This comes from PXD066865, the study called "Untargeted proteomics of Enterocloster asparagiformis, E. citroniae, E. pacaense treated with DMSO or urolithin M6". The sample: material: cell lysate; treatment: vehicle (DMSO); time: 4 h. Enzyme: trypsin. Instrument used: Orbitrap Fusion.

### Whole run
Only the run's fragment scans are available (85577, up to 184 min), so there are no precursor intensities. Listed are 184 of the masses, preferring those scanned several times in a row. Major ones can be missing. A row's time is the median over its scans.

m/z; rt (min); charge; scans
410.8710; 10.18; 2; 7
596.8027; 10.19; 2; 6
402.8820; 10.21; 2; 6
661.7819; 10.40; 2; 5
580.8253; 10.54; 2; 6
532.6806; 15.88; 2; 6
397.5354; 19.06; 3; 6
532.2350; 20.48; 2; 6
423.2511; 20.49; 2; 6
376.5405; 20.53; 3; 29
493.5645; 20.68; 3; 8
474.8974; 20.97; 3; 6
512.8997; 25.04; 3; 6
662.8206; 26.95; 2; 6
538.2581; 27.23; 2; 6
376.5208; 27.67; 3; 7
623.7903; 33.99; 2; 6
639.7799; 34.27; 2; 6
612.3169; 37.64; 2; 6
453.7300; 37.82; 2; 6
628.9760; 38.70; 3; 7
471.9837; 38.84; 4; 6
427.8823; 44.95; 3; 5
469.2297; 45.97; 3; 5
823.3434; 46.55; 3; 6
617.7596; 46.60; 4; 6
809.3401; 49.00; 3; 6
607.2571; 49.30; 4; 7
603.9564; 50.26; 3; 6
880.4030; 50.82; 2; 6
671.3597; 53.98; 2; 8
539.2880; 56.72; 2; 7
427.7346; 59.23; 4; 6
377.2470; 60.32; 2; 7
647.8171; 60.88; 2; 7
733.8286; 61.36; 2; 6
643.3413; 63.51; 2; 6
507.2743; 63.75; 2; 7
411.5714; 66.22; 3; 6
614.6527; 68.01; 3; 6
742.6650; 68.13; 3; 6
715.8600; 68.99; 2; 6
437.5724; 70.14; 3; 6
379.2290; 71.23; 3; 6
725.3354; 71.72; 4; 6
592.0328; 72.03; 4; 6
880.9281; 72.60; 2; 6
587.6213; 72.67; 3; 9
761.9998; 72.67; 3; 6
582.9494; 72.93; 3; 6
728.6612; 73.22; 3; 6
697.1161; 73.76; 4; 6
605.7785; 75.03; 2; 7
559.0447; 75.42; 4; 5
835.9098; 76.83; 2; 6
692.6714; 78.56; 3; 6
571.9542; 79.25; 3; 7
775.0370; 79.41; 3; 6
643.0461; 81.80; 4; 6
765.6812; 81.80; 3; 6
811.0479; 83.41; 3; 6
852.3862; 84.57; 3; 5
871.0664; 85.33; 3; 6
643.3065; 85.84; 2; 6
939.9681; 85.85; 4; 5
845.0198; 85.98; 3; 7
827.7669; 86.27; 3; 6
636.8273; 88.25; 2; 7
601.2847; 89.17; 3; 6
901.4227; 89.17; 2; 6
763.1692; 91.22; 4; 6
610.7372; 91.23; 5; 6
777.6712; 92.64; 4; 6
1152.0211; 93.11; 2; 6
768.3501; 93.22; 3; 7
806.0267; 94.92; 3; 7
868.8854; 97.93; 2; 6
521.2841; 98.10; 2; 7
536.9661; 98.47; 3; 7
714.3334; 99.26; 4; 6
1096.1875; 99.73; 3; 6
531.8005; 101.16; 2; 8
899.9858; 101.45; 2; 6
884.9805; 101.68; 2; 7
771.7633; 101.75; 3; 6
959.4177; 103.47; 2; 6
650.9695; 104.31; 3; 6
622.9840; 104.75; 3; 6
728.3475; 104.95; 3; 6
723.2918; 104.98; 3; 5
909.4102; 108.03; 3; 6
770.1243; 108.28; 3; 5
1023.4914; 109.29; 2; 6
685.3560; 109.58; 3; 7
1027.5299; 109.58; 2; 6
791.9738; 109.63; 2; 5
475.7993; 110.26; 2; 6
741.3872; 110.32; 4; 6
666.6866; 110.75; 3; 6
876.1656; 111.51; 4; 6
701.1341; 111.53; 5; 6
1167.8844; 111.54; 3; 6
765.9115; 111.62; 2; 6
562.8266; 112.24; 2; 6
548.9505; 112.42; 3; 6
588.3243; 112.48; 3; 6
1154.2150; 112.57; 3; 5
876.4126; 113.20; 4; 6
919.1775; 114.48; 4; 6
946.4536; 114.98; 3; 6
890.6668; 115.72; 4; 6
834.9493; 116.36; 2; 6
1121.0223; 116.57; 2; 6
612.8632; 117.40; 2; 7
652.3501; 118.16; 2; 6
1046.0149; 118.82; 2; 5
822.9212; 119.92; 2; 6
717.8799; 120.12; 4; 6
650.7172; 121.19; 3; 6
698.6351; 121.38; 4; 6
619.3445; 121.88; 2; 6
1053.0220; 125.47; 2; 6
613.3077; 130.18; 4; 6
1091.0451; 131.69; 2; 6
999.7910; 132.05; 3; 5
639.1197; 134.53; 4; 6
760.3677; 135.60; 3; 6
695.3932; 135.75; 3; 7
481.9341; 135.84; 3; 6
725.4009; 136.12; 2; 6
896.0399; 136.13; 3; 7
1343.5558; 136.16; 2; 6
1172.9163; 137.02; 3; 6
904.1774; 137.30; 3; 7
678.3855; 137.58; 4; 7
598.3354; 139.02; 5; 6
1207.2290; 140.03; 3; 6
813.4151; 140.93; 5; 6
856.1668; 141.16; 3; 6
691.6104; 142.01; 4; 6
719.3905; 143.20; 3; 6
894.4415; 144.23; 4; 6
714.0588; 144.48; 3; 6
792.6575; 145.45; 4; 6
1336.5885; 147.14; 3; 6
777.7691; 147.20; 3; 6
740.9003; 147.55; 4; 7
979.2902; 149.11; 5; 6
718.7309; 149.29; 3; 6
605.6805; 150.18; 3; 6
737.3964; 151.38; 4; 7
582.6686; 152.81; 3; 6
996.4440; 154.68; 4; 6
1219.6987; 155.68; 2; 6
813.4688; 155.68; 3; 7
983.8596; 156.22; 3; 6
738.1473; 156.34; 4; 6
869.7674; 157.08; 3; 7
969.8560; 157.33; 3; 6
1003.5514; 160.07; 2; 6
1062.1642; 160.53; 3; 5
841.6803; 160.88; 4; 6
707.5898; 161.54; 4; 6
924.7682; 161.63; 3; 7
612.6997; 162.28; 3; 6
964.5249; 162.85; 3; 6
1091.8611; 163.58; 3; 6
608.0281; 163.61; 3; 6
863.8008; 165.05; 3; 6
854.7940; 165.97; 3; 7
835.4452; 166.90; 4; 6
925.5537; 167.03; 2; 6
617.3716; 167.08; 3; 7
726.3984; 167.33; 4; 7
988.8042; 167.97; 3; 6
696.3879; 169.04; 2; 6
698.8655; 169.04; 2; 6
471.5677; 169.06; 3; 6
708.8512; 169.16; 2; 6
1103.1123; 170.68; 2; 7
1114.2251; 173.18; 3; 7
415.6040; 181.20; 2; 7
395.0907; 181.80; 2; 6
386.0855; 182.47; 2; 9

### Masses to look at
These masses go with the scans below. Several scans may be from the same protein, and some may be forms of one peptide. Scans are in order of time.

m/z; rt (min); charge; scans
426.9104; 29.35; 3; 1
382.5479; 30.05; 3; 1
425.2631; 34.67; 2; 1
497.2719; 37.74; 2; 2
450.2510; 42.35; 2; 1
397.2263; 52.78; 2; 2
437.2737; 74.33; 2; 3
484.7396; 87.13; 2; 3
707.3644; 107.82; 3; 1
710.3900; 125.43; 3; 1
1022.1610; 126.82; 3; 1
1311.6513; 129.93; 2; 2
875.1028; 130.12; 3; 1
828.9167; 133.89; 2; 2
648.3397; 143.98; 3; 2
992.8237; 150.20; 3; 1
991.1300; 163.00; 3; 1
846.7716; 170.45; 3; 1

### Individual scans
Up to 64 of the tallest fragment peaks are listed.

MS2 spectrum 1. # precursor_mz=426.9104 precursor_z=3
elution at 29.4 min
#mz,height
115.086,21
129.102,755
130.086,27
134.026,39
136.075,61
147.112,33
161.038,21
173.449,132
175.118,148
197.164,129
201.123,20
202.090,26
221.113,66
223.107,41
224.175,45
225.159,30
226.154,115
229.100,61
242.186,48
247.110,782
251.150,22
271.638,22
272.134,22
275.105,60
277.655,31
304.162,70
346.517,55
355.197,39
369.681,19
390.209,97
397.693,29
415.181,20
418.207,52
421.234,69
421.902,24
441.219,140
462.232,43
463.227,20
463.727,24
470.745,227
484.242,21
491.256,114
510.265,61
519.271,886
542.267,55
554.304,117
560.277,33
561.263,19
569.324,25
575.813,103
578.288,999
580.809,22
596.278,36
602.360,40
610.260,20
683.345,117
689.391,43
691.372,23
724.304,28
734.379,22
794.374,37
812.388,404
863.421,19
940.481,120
Peak labels: 175.118 y1, 304.162 y2, 441.219 y3, 221.113 y3++, 554.304 y4, 277.655 y4++, 683.345 y5, 812.388 y6, 940.481 y7, 470.745 y7++, 519.271 y8++, 346.517 y8+++, 575.813 y9++, 242.186 b2, 794.374 y6-H2O, 397.693 y6-H2O++, 462.232 y7-NH3++, 510.265 y8-H2O++, 224.175 b2-H2O, 225.159 b2-NH3, 421.234 p-NH3+++, 355.197 internal PKE, 484.242 internal PKEE, 734.379 internal PKEEIH
Candidate: KLPKEEIHER (very strong, 99%)

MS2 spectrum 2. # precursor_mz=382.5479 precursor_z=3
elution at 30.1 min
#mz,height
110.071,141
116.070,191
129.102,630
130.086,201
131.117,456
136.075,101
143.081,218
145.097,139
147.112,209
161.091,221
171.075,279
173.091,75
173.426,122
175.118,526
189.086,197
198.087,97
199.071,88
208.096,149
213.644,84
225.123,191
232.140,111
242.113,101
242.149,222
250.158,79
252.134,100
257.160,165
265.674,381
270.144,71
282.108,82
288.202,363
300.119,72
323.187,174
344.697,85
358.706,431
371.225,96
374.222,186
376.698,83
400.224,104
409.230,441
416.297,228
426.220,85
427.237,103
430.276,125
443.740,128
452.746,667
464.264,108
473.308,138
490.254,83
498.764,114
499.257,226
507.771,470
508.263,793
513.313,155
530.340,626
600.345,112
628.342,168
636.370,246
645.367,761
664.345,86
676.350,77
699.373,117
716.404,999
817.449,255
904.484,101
Peak labels: 175.118 y1, 288.202 y2, 416.297 y3, 530.340 y4, 265.674 y4++, 645.367 y5, 323.187 y5++, 716.404 y6, 358.706 y6++, 817.449 y7, 409.230 y7++, 904.484 y8, 452.746 y8++, 242.149 b2, 513.313 y4-NH3, 257.160 y4-NH3++, 628.342 y5-NH3, 699.373 y6-NH3, 400.224 y7-H2O++, 443.740 y8-H2O++, 507.771 y9-H2O++, 508.263 y9-NH3++, 225.123 b2-NH3, 145.097 internal TA-CO, 161.091 internal ST-CO, 171.075 internal ST-H2O, 173.091 internal TA, 189.086 internal ST
Candidate: LQSTADNKLR (very strong, 99%)

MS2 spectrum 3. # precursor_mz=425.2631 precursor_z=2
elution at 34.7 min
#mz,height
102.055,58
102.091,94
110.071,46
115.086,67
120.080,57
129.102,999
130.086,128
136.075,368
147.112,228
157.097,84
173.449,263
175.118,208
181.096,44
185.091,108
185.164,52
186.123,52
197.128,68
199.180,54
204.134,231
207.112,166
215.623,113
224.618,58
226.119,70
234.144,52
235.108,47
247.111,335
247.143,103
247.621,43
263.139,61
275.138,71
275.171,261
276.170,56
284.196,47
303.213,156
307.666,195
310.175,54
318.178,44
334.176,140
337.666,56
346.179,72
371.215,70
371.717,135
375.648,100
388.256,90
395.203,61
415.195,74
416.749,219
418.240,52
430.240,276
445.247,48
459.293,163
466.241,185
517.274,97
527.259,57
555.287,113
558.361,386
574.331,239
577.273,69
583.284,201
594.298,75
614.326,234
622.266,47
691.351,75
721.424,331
Peak labels: 147.112 y1, 204.134 y2, 275.171 y3, 388.256 y4, 459.293 y5, 558.361 y6, 721.424 y7, 129.102 y1-H2O, 130.086 y1-NH3, 186.123 y2-H2O, 275.138 b2-NH3, 445.247 b4-NH3, 416.749 p-NH3++, 284.196 internal VAI, 334.176 internal YVA, 136.075 imm. Y
Candidate: KYVAIAGK (very strong, 99%)

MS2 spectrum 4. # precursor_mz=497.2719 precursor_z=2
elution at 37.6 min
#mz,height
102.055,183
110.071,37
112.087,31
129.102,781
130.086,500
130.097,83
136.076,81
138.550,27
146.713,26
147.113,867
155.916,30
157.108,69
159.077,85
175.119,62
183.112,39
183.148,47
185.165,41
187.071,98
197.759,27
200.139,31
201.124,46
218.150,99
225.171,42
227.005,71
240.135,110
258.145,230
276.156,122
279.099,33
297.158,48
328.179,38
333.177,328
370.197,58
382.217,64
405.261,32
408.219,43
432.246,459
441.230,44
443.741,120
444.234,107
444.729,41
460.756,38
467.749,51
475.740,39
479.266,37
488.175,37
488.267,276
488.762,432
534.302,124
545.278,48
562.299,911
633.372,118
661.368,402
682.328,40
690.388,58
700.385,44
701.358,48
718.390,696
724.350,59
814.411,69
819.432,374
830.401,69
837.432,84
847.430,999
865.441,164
Peak labels: 147.113 y1, 276.156 y2, 333.177 y3, 432.246 y4, 724.350 y6, 837.432 y7, 562.299 b4, 661.368 b5, 718.390 b6, 847.430 b7, 129.102 y1-H2O, 130.086 y1-NH3, 258.145 y2-H2O, 819.432 y7-H2O, 700.385 b6-H2O, 701.358 b6-NH3, 830.401 b7-NH3, 405.261 a3, 534.302 a4, 633.372 a5, 488.267 p-H2O++, 488.762 p-NH3++, 159.077 internal GE-CO, 187.071 internal GE, 102.055 imm. E, 112.087 imm. R-NH3, 136.076 imm. Y
Candidate: RIYEVGEK (very strong, 99%)

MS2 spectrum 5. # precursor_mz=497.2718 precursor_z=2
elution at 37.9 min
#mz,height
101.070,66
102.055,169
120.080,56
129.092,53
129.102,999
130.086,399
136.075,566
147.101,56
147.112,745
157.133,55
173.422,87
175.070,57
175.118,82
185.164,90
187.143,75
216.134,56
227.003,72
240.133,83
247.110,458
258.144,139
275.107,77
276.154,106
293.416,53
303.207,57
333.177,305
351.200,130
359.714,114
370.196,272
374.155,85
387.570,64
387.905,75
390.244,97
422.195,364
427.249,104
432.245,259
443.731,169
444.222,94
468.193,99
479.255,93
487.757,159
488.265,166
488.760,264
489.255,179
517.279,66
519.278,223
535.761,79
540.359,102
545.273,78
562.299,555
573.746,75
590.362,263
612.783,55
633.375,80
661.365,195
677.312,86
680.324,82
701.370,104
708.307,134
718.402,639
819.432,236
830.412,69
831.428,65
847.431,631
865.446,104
Same precursor as scan 4 and at about the same time. Recurring here: scan 4's b4, b5, b7, y1, y2, y3 and y4.
Peak labels: 147.112 y1, 276.154 y2, 333.177 y3, 432.245 y4, 562.299 b4, 661.365 b5, 847.431 b7, 129.102 y1-H2O, 130.086 y1-NH3, 258.144 y2-H2O, 819.432 y7-H2O, 545.273 b4-NH3, 830.412 b7-NH3, 633.375 a5, 488.265 p-H2O++, 488.760 p-NH3++, 102.055 imm. E, 136.075 imm. Y
Candidate: RIYEVGEK (strong, 95%)

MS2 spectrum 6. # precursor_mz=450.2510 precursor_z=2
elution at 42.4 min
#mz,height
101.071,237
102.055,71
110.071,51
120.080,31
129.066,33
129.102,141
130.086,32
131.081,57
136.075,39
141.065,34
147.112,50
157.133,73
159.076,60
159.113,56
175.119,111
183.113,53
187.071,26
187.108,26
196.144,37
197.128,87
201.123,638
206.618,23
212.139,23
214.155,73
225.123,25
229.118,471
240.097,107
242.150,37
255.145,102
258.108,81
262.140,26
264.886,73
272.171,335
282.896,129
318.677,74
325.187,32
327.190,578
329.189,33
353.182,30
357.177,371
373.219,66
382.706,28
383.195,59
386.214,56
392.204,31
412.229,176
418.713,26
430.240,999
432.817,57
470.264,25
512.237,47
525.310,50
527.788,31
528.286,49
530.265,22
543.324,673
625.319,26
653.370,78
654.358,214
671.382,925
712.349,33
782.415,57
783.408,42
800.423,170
Peak labels: 175.119 y1, 272.171 y2, 373.219 y3, 430.240 y4, 543.324 y5, 671.382 y6, 800.423 y7, 229.118 b2, 357.177 b3, 470.264 b4, 255.145 y2-NH3, 412.229 y4-H2O, 206.618 y4-H2O++, 525.310 y5-H2O, 653.370 y6-H2O, 654.358 y6-NH3, 327.190 y6-H2O++, 782.415 y7-H2O, 392.204 y7-NH3++, 201.123 a2, 131.081 internal GT-CO, 141.065 internal GT-H2O, 159.076 internal GT, 214.155 internal QI-CO, 240.097 internal EQ-H2O, 242.150 internal QI, 258.108 internal EQ, 101.071 imm. Q, 102.055 imm. E
Candidate: VEQIGTPR (very strong, 99%)

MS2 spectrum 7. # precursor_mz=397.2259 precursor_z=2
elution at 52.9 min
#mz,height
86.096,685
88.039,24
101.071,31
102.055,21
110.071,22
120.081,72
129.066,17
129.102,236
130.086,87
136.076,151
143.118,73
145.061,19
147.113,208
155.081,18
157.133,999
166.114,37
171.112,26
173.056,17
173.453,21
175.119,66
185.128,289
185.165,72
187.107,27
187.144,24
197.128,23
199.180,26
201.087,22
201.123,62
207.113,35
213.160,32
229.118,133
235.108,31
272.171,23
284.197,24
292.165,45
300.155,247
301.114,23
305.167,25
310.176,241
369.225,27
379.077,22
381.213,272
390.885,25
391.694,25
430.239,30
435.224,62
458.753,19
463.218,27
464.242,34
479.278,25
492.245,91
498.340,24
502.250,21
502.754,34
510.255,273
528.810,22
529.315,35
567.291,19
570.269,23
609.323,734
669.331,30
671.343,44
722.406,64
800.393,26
Peak labels: 147.113 y1, 310.176 y2, 381.213 y3, 510.255 y4, 609.323 y5, 305.167 y5++, 722.406 y6, 185.128 b2, 284.197 b3, 129.102 y1-H2O, 130.086 y1-NH3, 292.165 y2-H2O, 492.245 y4-H2O, 157.133 a2, 185.165 internal LV-CO, 201.087 internal EA, 201.123 internal VE-CO, 207.113 internal AY-CO, 213.160 internal LV, 229.118 internal VE, 235.108 internal AY, 300.155 internal VEA, 463.218 internal VEAY, 86.096 imm. L/I, 102.055 imm. E, 136.076 imm. Y
Candidate: ALVEAYK (strong, 95%)

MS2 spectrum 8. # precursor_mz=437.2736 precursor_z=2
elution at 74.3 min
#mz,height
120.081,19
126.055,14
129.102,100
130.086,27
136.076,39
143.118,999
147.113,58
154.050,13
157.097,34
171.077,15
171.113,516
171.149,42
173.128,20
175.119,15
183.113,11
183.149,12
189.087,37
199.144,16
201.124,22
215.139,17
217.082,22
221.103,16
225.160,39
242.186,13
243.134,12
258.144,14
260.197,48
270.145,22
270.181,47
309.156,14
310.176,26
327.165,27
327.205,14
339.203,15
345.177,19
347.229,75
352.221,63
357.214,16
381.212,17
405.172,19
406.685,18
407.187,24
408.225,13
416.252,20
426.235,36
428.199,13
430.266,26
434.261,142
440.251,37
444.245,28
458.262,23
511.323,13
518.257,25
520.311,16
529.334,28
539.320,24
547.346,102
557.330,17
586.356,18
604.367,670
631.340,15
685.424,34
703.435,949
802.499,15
Peak labels: 147.113 y1, 260.197 y2, 347.229 y3, 434.261 y4, 547.346 y5, 604.367 y6, 703.435 y7, 352.221 y7++, 802.499 y8, 171.113 b2, 270.181 b3, 327.205 b4, 129.102 y1-H2O, 130.086 y1-NH3, 416.252 y4-H2O, 529.334 y5-H2O, 586.356 y6-H2O, 685.424 y7-H2O, 143.118 a2, 242.186 a3, 157.097 internal VG, 171.149 internal VV-CO, 173.128 internal LS-CO, 183.113 internal LS-H2O, 199.144 internal VV, 201.124 internal LS, 258.144 internal GLS, 345.177 internal GLSS, 357.214 internal VGLS
Candidate: AVVGLSSLK (very strong, 99%)

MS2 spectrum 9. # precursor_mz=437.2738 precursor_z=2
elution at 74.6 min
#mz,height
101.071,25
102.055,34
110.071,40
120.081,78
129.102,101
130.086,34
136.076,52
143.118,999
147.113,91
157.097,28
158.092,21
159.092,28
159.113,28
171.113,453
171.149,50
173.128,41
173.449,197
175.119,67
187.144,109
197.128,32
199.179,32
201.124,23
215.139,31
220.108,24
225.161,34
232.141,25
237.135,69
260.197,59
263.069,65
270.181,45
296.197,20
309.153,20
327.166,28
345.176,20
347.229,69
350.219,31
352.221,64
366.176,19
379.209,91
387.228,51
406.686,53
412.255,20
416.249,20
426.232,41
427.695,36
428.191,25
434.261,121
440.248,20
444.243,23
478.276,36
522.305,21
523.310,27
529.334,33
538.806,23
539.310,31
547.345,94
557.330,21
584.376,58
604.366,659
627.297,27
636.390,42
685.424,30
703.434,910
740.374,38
Same precursor as scan 8 and at about the same time. Recurring here: that scan's y1, y2, y3, y4, y5, y6, y7 and y7++.
Peak labels: 147.113 y1, 260.197 y2, 347.229 y3, 434.261 y4, 547.345 y5, 604.366 y6, 703.434 y7, 352.221 y7++, 171.113 b2, 270.181 b3, 129.102 y1-H2O, 130.086 y1-NH3, 416.249 y4-H2O, 529.334 y5-H2O, 685.424 y7-H2O, 143.118 a2, 157.097 internal VG, 173.128 internal LS-CO, 201.124 internal LS, 345.176 internal GLSS
Candidate: AVVGLSSLK (very strong, 99%)

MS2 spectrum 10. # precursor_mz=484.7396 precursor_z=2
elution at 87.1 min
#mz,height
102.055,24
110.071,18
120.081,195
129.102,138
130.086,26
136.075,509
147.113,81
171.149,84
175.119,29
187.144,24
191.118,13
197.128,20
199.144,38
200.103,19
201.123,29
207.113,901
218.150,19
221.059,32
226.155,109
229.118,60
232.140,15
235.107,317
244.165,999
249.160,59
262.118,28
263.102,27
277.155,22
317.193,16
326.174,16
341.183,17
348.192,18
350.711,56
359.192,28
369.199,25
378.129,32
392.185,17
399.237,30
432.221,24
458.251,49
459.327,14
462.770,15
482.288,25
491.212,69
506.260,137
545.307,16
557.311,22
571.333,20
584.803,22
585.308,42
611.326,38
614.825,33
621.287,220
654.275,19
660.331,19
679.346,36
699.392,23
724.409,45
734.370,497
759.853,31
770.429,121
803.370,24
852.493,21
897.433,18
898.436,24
Peak labels: 147.113 y1, 244.165 y2, 359.192 y3, 506.260 y4, 621.287 y5, 734.370 y6, 897.433 y7, 235.107 b2, 348.192 b3, 129.102 y1-H2O, 130.086 y1-NH3, 226.155 y2-H2O, 341.183 y3-H2O, 207.113 a2, 201.123 internal LD-CO, 229.118 internal LD, 249.160 internal YL-CO, 263.102 internal DF, 277.155 internal YL, 378.129 internal DFD, 491.212 internal LDFD, 120.081 imm. F, 136.075 imm. Y
Candidate: AYLDFDPK (very strong, 99%)

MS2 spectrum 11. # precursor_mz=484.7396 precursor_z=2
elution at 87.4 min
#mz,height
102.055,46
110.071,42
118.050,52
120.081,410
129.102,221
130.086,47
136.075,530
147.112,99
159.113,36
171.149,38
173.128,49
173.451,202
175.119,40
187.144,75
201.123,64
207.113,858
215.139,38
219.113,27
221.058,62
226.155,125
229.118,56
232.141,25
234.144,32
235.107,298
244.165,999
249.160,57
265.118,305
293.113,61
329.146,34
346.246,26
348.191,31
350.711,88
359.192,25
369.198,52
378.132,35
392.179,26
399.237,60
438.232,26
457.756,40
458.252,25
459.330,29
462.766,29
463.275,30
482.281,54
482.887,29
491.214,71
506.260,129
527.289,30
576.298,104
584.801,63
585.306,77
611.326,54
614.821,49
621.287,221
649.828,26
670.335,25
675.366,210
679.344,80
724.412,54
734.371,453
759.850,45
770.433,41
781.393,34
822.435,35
The same precursor as scan 10 and at about the same time. Shared peaks include scan 10's b2, b3, y1, y2, y3, y4, y5 and y6.
Peak labels: 147.112 y1, 244.165 y2, 359.192 y3, 506.260 y4, 621.287 y5, 734.371 y6, 235.107 b2, 348.191 b3, 129.102 y1-H2O, 130.086 y1-NH3, 226.155 y2-H2O, 207.113 a2, 201.123 internal LD-CO, 229.118 internal LD, 378.132 internal DFD, 392.179 internal YLD, 491.214 internal LDFD, 120.081 imm. F, 136.075 imm. Y
Candidate: AYLDFDPK (very strong, 99%)

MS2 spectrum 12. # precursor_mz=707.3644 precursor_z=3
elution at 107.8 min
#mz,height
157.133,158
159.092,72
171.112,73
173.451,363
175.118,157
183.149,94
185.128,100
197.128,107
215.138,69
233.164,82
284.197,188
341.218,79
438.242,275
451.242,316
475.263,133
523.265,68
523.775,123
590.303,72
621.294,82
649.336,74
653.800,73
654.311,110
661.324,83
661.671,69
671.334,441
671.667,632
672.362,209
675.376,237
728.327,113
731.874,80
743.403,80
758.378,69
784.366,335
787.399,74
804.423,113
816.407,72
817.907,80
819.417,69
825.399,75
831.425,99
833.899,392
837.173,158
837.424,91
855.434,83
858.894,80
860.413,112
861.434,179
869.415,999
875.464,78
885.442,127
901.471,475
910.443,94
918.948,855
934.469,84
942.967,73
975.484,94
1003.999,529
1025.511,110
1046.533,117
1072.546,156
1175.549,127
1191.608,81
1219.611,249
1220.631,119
Peak labels: 175.118 y1, 475.263 y4, 675.376 y6, 804.423 y7, 901.471 y8, 451.242 y8++, 784.366 y13++, 833.899 y14++, 869.415 y15++, 918.948 y16++, 975.484 y17++, 1003.999 y18++, 171.112 b2, 284.197 b3, 1072.546 b10, 1219.611 b11, 787.399 y7-NH3, 653.800 y11-H2O++, 860.413 y15-H2O++, 910.443 y16-NH3++, 341.218 internal GIVA
Candidate: IGIVAVSRDC[+58.0055]FPESLSVNR (strong, 90%)

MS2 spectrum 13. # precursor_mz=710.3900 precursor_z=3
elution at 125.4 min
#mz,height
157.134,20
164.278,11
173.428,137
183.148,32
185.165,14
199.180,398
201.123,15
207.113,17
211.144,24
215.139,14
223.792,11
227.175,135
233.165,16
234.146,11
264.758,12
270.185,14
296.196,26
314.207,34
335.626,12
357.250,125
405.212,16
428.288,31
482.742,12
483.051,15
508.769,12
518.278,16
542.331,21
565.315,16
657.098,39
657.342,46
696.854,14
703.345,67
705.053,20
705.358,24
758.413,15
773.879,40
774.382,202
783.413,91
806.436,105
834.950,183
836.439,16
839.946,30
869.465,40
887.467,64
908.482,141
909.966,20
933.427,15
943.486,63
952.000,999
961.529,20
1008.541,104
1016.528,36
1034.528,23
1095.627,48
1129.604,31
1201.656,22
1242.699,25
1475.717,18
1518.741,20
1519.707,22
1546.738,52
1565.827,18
Peak labels: 357.250 y3, 428.288 y4, 542.331 y5, 703.345 y6, 774.382 y7, 887.467 y8, 1034.528 y9, 806.436 y14++, 834.950 y15++, 908.482 y16++, 952.000 y17++, 1008.541 y18++, 227.175 b2, 314.207 b3, 1095.627 b10, 1242.699 b11, 943.486 y17-NH3++, 296.196 b3-H2O, 199.180 a2, 183.148 internal PL-CO, 201.123 internal IS, 211.144 internal PL, 405.212 internal ISFG
Candidate: IISFGPRPLNFLAC[+58.0055]NAPIK (strong, 90%)

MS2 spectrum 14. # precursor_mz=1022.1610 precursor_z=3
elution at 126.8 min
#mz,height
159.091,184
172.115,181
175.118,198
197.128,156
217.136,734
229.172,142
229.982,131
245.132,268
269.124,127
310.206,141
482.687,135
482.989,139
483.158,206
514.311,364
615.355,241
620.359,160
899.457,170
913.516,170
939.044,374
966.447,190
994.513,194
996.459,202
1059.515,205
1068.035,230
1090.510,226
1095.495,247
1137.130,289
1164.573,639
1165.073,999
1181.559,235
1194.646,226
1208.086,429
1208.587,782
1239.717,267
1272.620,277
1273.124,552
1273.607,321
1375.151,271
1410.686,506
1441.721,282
Peak labels: 175.118 y1, 514.311 y4, 615.355 y5, 913.516 y8, 1441.721 y13, 1164.573 y21++, 1208.086 y22++, 1272.620 y23++, 245.132 b2, 217.136 a2, 1165.073 y21++ 13C, 1208.587 y22++ 13C, 1273.124 y23++ 13C
Candidate: MIAGFESPDEGDIFLGDENINALTPNKR isolated at M+1 (strong, 90%)

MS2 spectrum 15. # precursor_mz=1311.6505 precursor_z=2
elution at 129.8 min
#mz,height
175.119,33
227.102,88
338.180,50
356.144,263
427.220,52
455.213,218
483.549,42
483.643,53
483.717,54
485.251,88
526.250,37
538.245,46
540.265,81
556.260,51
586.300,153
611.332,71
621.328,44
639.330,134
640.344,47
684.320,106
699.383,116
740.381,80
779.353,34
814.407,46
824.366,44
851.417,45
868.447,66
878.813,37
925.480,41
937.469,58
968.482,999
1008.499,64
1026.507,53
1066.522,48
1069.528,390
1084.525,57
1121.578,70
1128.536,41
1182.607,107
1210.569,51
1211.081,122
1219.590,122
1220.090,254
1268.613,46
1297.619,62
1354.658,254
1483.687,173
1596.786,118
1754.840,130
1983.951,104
Peak labels: 175.119 y1, 338.180 y2, 485.251 y3, 586.300 y4, 699.383 y5, 814.407 y6, 968.482 y8, 1069.528 y9, 1182.607 y10, 1297.619 y11, 1354.658 y12, 1483.687 y13, 1596.786 y14, 1754.840 y16, 1983.951 y18, 1219.590 y22++, 540.265 b5, 639.330 b6, 740.381 b7, 868.447 b8, 1026.507 b10, 1268.613 b12, 1210.569 y22-H2O++, 1211.081 y22-NH3++, 621.328 b6-H2O, 851.417 b8-NH3, 1008.499 b10-H2O, 1121.578 b11-H2O, 227.102 internal PE, 356.144 internal PEE, 427.220 internal DITP, 455.213 internal PEEV, 556.260 internal PEEVT, 684.320 internal PEEVTQ, 1220.090 y22++ 13C
Candidate: ALPEEVTQGTLEGDITPGDITFYR (very strong, 99%)

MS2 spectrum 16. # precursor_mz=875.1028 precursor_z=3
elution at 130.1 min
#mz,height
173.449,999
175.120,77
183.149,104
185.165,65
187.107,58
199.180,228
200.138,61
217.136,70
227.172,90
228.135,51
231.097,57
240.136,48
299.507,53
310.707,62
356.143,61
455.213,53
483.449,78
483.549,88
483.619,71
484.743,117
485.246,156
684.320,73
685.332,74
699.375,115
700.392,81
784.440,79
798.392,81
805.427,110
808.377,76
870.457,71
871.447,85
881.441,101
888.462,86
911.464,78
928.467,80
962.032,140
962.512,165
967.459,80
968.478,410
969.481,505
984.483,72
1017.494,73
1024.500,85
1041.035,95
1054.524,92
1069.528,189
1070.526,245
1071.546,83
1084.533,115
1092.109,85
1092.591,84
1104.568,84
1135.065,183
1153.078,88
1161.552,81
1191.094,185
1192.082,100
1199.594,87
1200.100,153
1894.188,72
Peak labels: 175.120 y1, 485.246 y3, 699.375 y5, 871.447 y7, 968.478 y8, 484.743 y8++, 1069.528 y9, 969.481 y8 13C, 1070.526 y9 13C
Candidate: ALPEEVTQGTLEGDITPGDITFYR isolated at M+1 (strong, 90%)

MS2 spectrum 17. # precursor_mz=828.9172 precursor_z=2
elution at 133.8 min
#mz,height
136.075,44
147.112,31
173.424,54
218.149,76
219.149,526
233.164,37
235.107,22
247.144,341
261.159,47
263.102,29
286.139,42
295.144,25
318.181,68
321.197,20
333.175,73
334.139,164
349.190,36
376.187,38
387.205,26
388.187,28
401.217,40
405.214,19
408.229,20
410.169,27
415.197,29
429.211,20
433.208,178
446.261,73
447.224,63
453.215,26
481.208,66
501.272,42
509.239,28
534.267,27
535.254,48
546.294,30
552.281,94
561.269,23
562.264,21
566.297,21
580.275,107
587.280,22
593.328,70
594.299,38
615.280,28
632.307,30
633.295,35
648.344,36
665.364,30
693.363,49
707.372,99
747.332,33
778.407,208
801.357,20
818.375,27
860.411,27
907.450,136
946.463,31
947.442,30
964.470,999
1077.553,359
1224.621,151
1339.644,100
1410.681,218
Peak labels: 147.112 y1, 218.149 y2, 333.175 y3, 446.261 y4, 593.328 y5, 707.372 y6, 778.407 y7, 907.450 y8, 964.470 y9, 1077.553 y10, 1224.621 y11, 1339.644 y12, 1410.681 y13, 247.144 b2, 318.181 b3, 433.208 b4, 580.275 b5, 693.363 b6, 946.463 y9-H2O, 947.442 y9-NH3, 415.197 b4-H2O, 562.264 b5-H2O, 219.149 a2, 405.214 a4, 552.281 a5, 665.364 a6, 233.164 internal FI-CO, 235.107 internal DF-CO, 261.159 internal FI, 263.102 internal DF, 286.139 internal VAD, 334.139 internal ADF, 376.187 internal DFI, 447.224 internal ADFI
Candidate: FVADFIGEANFLDAK (very strong, 99%)

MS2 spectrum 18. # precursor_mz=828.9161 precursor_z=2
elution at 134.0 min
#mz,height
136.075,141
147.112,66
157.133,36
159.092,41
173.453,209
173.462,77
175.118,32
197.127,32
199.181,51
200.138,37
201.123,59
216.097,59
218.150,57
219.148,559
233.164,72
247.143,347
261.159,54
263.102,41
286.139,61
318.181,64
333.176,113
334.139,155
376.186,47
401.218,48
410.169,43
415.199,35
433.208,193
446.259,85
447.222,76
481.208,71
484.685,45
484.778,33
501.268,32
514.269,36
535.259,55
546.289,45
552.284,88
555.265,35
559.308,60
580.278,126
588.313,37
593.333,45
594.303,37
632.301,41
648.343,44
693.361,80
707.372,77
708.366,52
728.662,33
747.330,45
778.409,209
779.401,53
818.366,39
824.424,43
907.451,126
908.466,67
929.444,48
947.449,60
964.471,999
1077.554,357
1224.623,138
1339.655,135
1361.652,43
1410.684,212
The same precursor as scan 17 and at about the same time. The peaks in common include that scan's y6, y7, y8, y9, y10, y11, y12 and y13.
Peak labels: 147.112 y1, 218.150 y2, 333.176 y3, 446.259 y4, 593.333 y5, 707.372 y6, 778.409 y7, 907.451 y8, 964.471 y9, 1077.554 y10, 1224.623 y11, 1339.655 y12, 1410.684 y13, 247.143 b2, 318.181 b3, 433.208 b4, 580.278 b5, 693.361 b6, 200.138 y2-H2O, 201.123 y2-NH3, 947.449 y9-NH3, 415.199 b4-H2O, 219.148 a2, 552.284 a5, 233.164 internal FI-CO, 261.159 internal FI, 263.102 internal DF, 286.139 internal VAD, 334.139 internal ADF, 376.186 internal DFI, 447.222 internal ADFI
Candidate: FVADFIGEANFLDAK (very strong, 99%)

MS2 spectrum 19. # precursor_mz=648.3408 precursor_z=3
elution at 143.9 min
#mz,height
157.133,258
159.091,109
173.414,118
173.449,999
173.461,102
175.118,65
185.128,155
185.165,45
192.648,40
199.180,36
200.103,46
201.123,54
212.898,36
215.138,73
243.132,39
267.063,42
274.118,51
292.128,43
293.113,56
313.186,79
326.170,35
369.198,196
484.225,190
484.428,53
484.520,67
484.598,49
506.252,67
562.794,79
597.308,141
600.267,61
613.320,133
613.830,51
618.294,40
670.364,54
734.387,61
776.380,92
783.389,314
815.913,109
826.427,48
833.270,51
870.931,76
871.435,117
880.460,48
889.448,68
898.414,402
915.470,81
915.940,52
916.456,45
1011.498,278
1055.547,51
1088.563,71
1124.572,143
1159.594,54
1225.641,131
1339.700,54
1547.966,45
Peak labels: 175.118 y1, 369.198 y3, 484.225 y4, 597.308 y5, 783.389 y6, 898.414 y7, 1011.498 y8, 506.252 y8++, 1124.572 y9, 562.794 y9++, 613.320 y10++, 734.387 y12++, 815.913 y13++, 185.128 b2, 313.186 b3, 870.931 y14-H2O++, 871.435 y14-NH3++, 157.133 a2, 200.103 internal AQ, 215.138 internal LT, 243.132 internal EL, 292.128 internal QY, 293.113 internal YE, 159.091 imm. W
Candidate: LAQYELTLLDWIDGHR (very strong, 99%)

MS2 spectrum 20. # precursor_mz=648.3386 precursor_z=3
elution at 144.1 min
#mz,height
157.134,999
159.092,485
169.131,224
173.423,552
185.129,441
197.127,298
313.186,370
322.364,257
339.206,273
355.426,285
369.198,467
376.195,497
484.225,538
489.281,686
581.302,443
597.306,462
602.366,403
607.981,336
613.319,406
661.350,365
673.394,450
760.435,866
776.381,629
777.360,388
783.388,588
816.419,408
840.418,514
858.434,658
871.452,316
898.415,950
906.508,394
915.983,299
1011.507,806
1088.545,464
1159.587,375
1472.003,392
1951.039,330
Same precursor as scan 19 and at about the same time. The peaks in common include scan 19's b3, y3, y4, y5, y6, y7, y8 and y10++.
Peak labels: 369.198 y3, 484.225 y4, 597.306 y5, 783.388 y6, 898.415 y7, 1011.507 y8, 613.319 y10++, 185.129 b2, 313.186 b3, 661.350 y11-NH3++, 157.134 a2, 159.092 imm. W
Candidate: LAQYELTLLDWIDGHR (very strong, 99%)

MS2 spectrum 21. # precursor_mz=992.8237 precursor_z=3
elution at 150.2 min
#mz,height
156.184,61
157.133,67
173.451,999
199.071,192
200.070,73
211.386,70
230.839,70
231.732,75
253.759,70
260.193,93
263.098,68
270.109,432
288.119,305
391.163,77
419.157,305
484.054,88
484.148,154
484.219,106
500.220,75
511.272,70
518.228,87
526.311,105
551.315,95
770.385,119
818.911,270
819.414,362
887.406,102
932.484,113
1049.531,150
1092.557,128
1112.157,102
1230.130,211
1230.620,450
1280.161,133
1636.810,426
Peak labels: 260.193 y2, 551.315 y5, 770.385 y13++, 1636.810 y14, 818.911 y14++, 1092.557 y19++, 1230.130 y21++, 288.119 b3, 419.157 b4, 518.228 b5, 199.071 b2-H2O, 270.109 b3-H2O, 500.220 b5-H2O, 391.163 a4, 819.414 y14++ 13C
Candidate: DTAMVFQSYALLPHYNVFDNVAYGLK (strong, 90%)

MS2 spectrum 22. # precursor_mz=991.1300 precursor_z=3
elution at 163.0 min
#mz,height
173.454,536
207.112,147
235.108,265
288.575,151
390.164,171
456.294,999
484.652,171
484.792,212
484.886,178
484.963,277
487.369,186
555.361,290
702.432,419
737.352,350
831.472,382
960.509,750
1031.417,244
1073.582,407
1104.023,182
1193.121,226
Peak labels: 456.294 y4, 555.361 y5, 702.432 y6, 831.472 y7, 960.509 y8, 1073.582 y9, 235.108 b2, 737.352 b6, 207.112 a2, 390.164 internal PEY
Candidate: AYIPEYPVGTAEEC[+58.0055]ADMIEEFVPIAR (strong, 90%)

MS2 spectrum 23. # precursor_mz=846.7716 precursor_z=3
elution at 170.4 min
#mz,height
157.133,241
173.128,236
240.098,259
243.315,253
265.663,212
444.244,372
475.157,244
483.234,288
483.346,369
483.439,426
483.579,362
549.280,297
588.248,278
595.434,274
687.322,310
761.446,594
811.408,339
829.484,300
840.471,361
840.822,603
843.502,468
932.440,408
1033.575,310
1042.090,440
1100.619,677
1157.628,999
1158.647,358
Peak labels: 761.446 y7, 1100.619 y10, 1157.628 y11, 475.157 b5, 588.248 b6, 687.322 b7
Candidate: AGC[+58.0055]NALVVYLGNFGPEISETLLAK isolated at M+1 (strong, 90%)

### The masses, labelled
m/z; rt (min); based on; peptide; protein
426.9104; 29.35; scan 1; KLPKEEIHER; ATP-binding cassette domain-containing protein (A0A3E2VS52)
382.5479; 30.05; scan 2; LQSTADNKLR; a variant or close relative of Fucose isomerase (A0A3E2VJU2)
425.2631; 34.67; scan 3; KYVAIAGK; Fucose isomerase (A0A3E2VJU2)
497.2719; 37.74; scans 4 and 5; RIYEVGEK; ATP-binding cassette domain-containing protein (A0A3E2VS52)
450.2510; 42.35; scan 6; VEQIGTPR; ATP-binding cassette domain-containing protein (A0A3E2VS52)
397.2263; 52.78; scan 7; ALVEAYK; Fucose isomerase (A0A3E2VJU2)
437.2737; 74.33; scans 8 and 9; AVVGLSSLK; Fucose isomerase (A0A3E2VJU2)
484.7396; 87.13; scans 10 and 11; AYLDFDPK; ATP-binding cassette domain-containing protein (A0A3E2VS52)
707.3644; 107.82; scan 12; IGIVAVSRDC[+58.0055]FPESLSVNR; Fucose isomerase (A0A3E2VJU2)
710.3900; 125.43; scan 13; IISFGPRPLNFLAC[+58.0055]NAPIK; Fucose isomerase (A0A3E2VJU2)
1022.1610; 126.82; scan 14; MIAGFESPDEGDIFLGDENINALTPNKR isolated at M+1; ATP-binding cassette domain-containing protein (A0A3E2VS52)
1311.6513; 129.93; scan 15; ALPEEVTQGTLEGDITPGDITFYR; Fucose isomerase (A0A3E2VJU2)
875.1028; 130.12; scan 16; ALPEEVTQGTLEGDITPGDITFYR isolated at M+1; Fucose isomerase (A0A3E2VJU2)
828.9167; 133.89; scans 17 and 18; FVADFIGEANFLDAK; ATP-binding cassette domain-containing protein (A0A3E2VS52)
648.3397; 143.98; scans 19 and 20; LAQYELTLLDWIDGHR; a variant or close relative of Fucose isomerase (A0A3E2VJU2)
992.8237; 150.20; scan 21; DTAMVFQSYALLPHYNVFDNVAYGLK; ATP-binding cassette domain-containing protein (A0A3E2VS52)
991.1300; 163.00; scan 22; AYIPEYPVGTAEEC[+58.0055]ADMIEEFVPIAR; Fucose isomerase (A0A3E2VJU2)
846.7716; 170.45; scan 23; AGC[+58.0055]NALVVYLGNFGPEISETLLAK isolated at M+1; Fucose isomerase (A0A3E2VJU2)

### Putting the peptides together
- Scans 1, 4, 5, 6, 10, 11, 14, 17, 18 and 21: 7 peptides of ATP-binding cassette domain-containing protein (ABID13_003560, A0A3E2VS52, Enterocloster citroniae). These scans cover residues 58-111, 114-123, 222-229, 239-253 and 338-353 of its 358 residues.
- Scans 2, 3, 7, 8, 9, 12, 13, 15, 16, 19, 20, 22 and 23: 10 peptides of Fucose isomerase (ABID13_003251, A0A3E2VJU2, Enterocloster citroniae) or of its close relatives.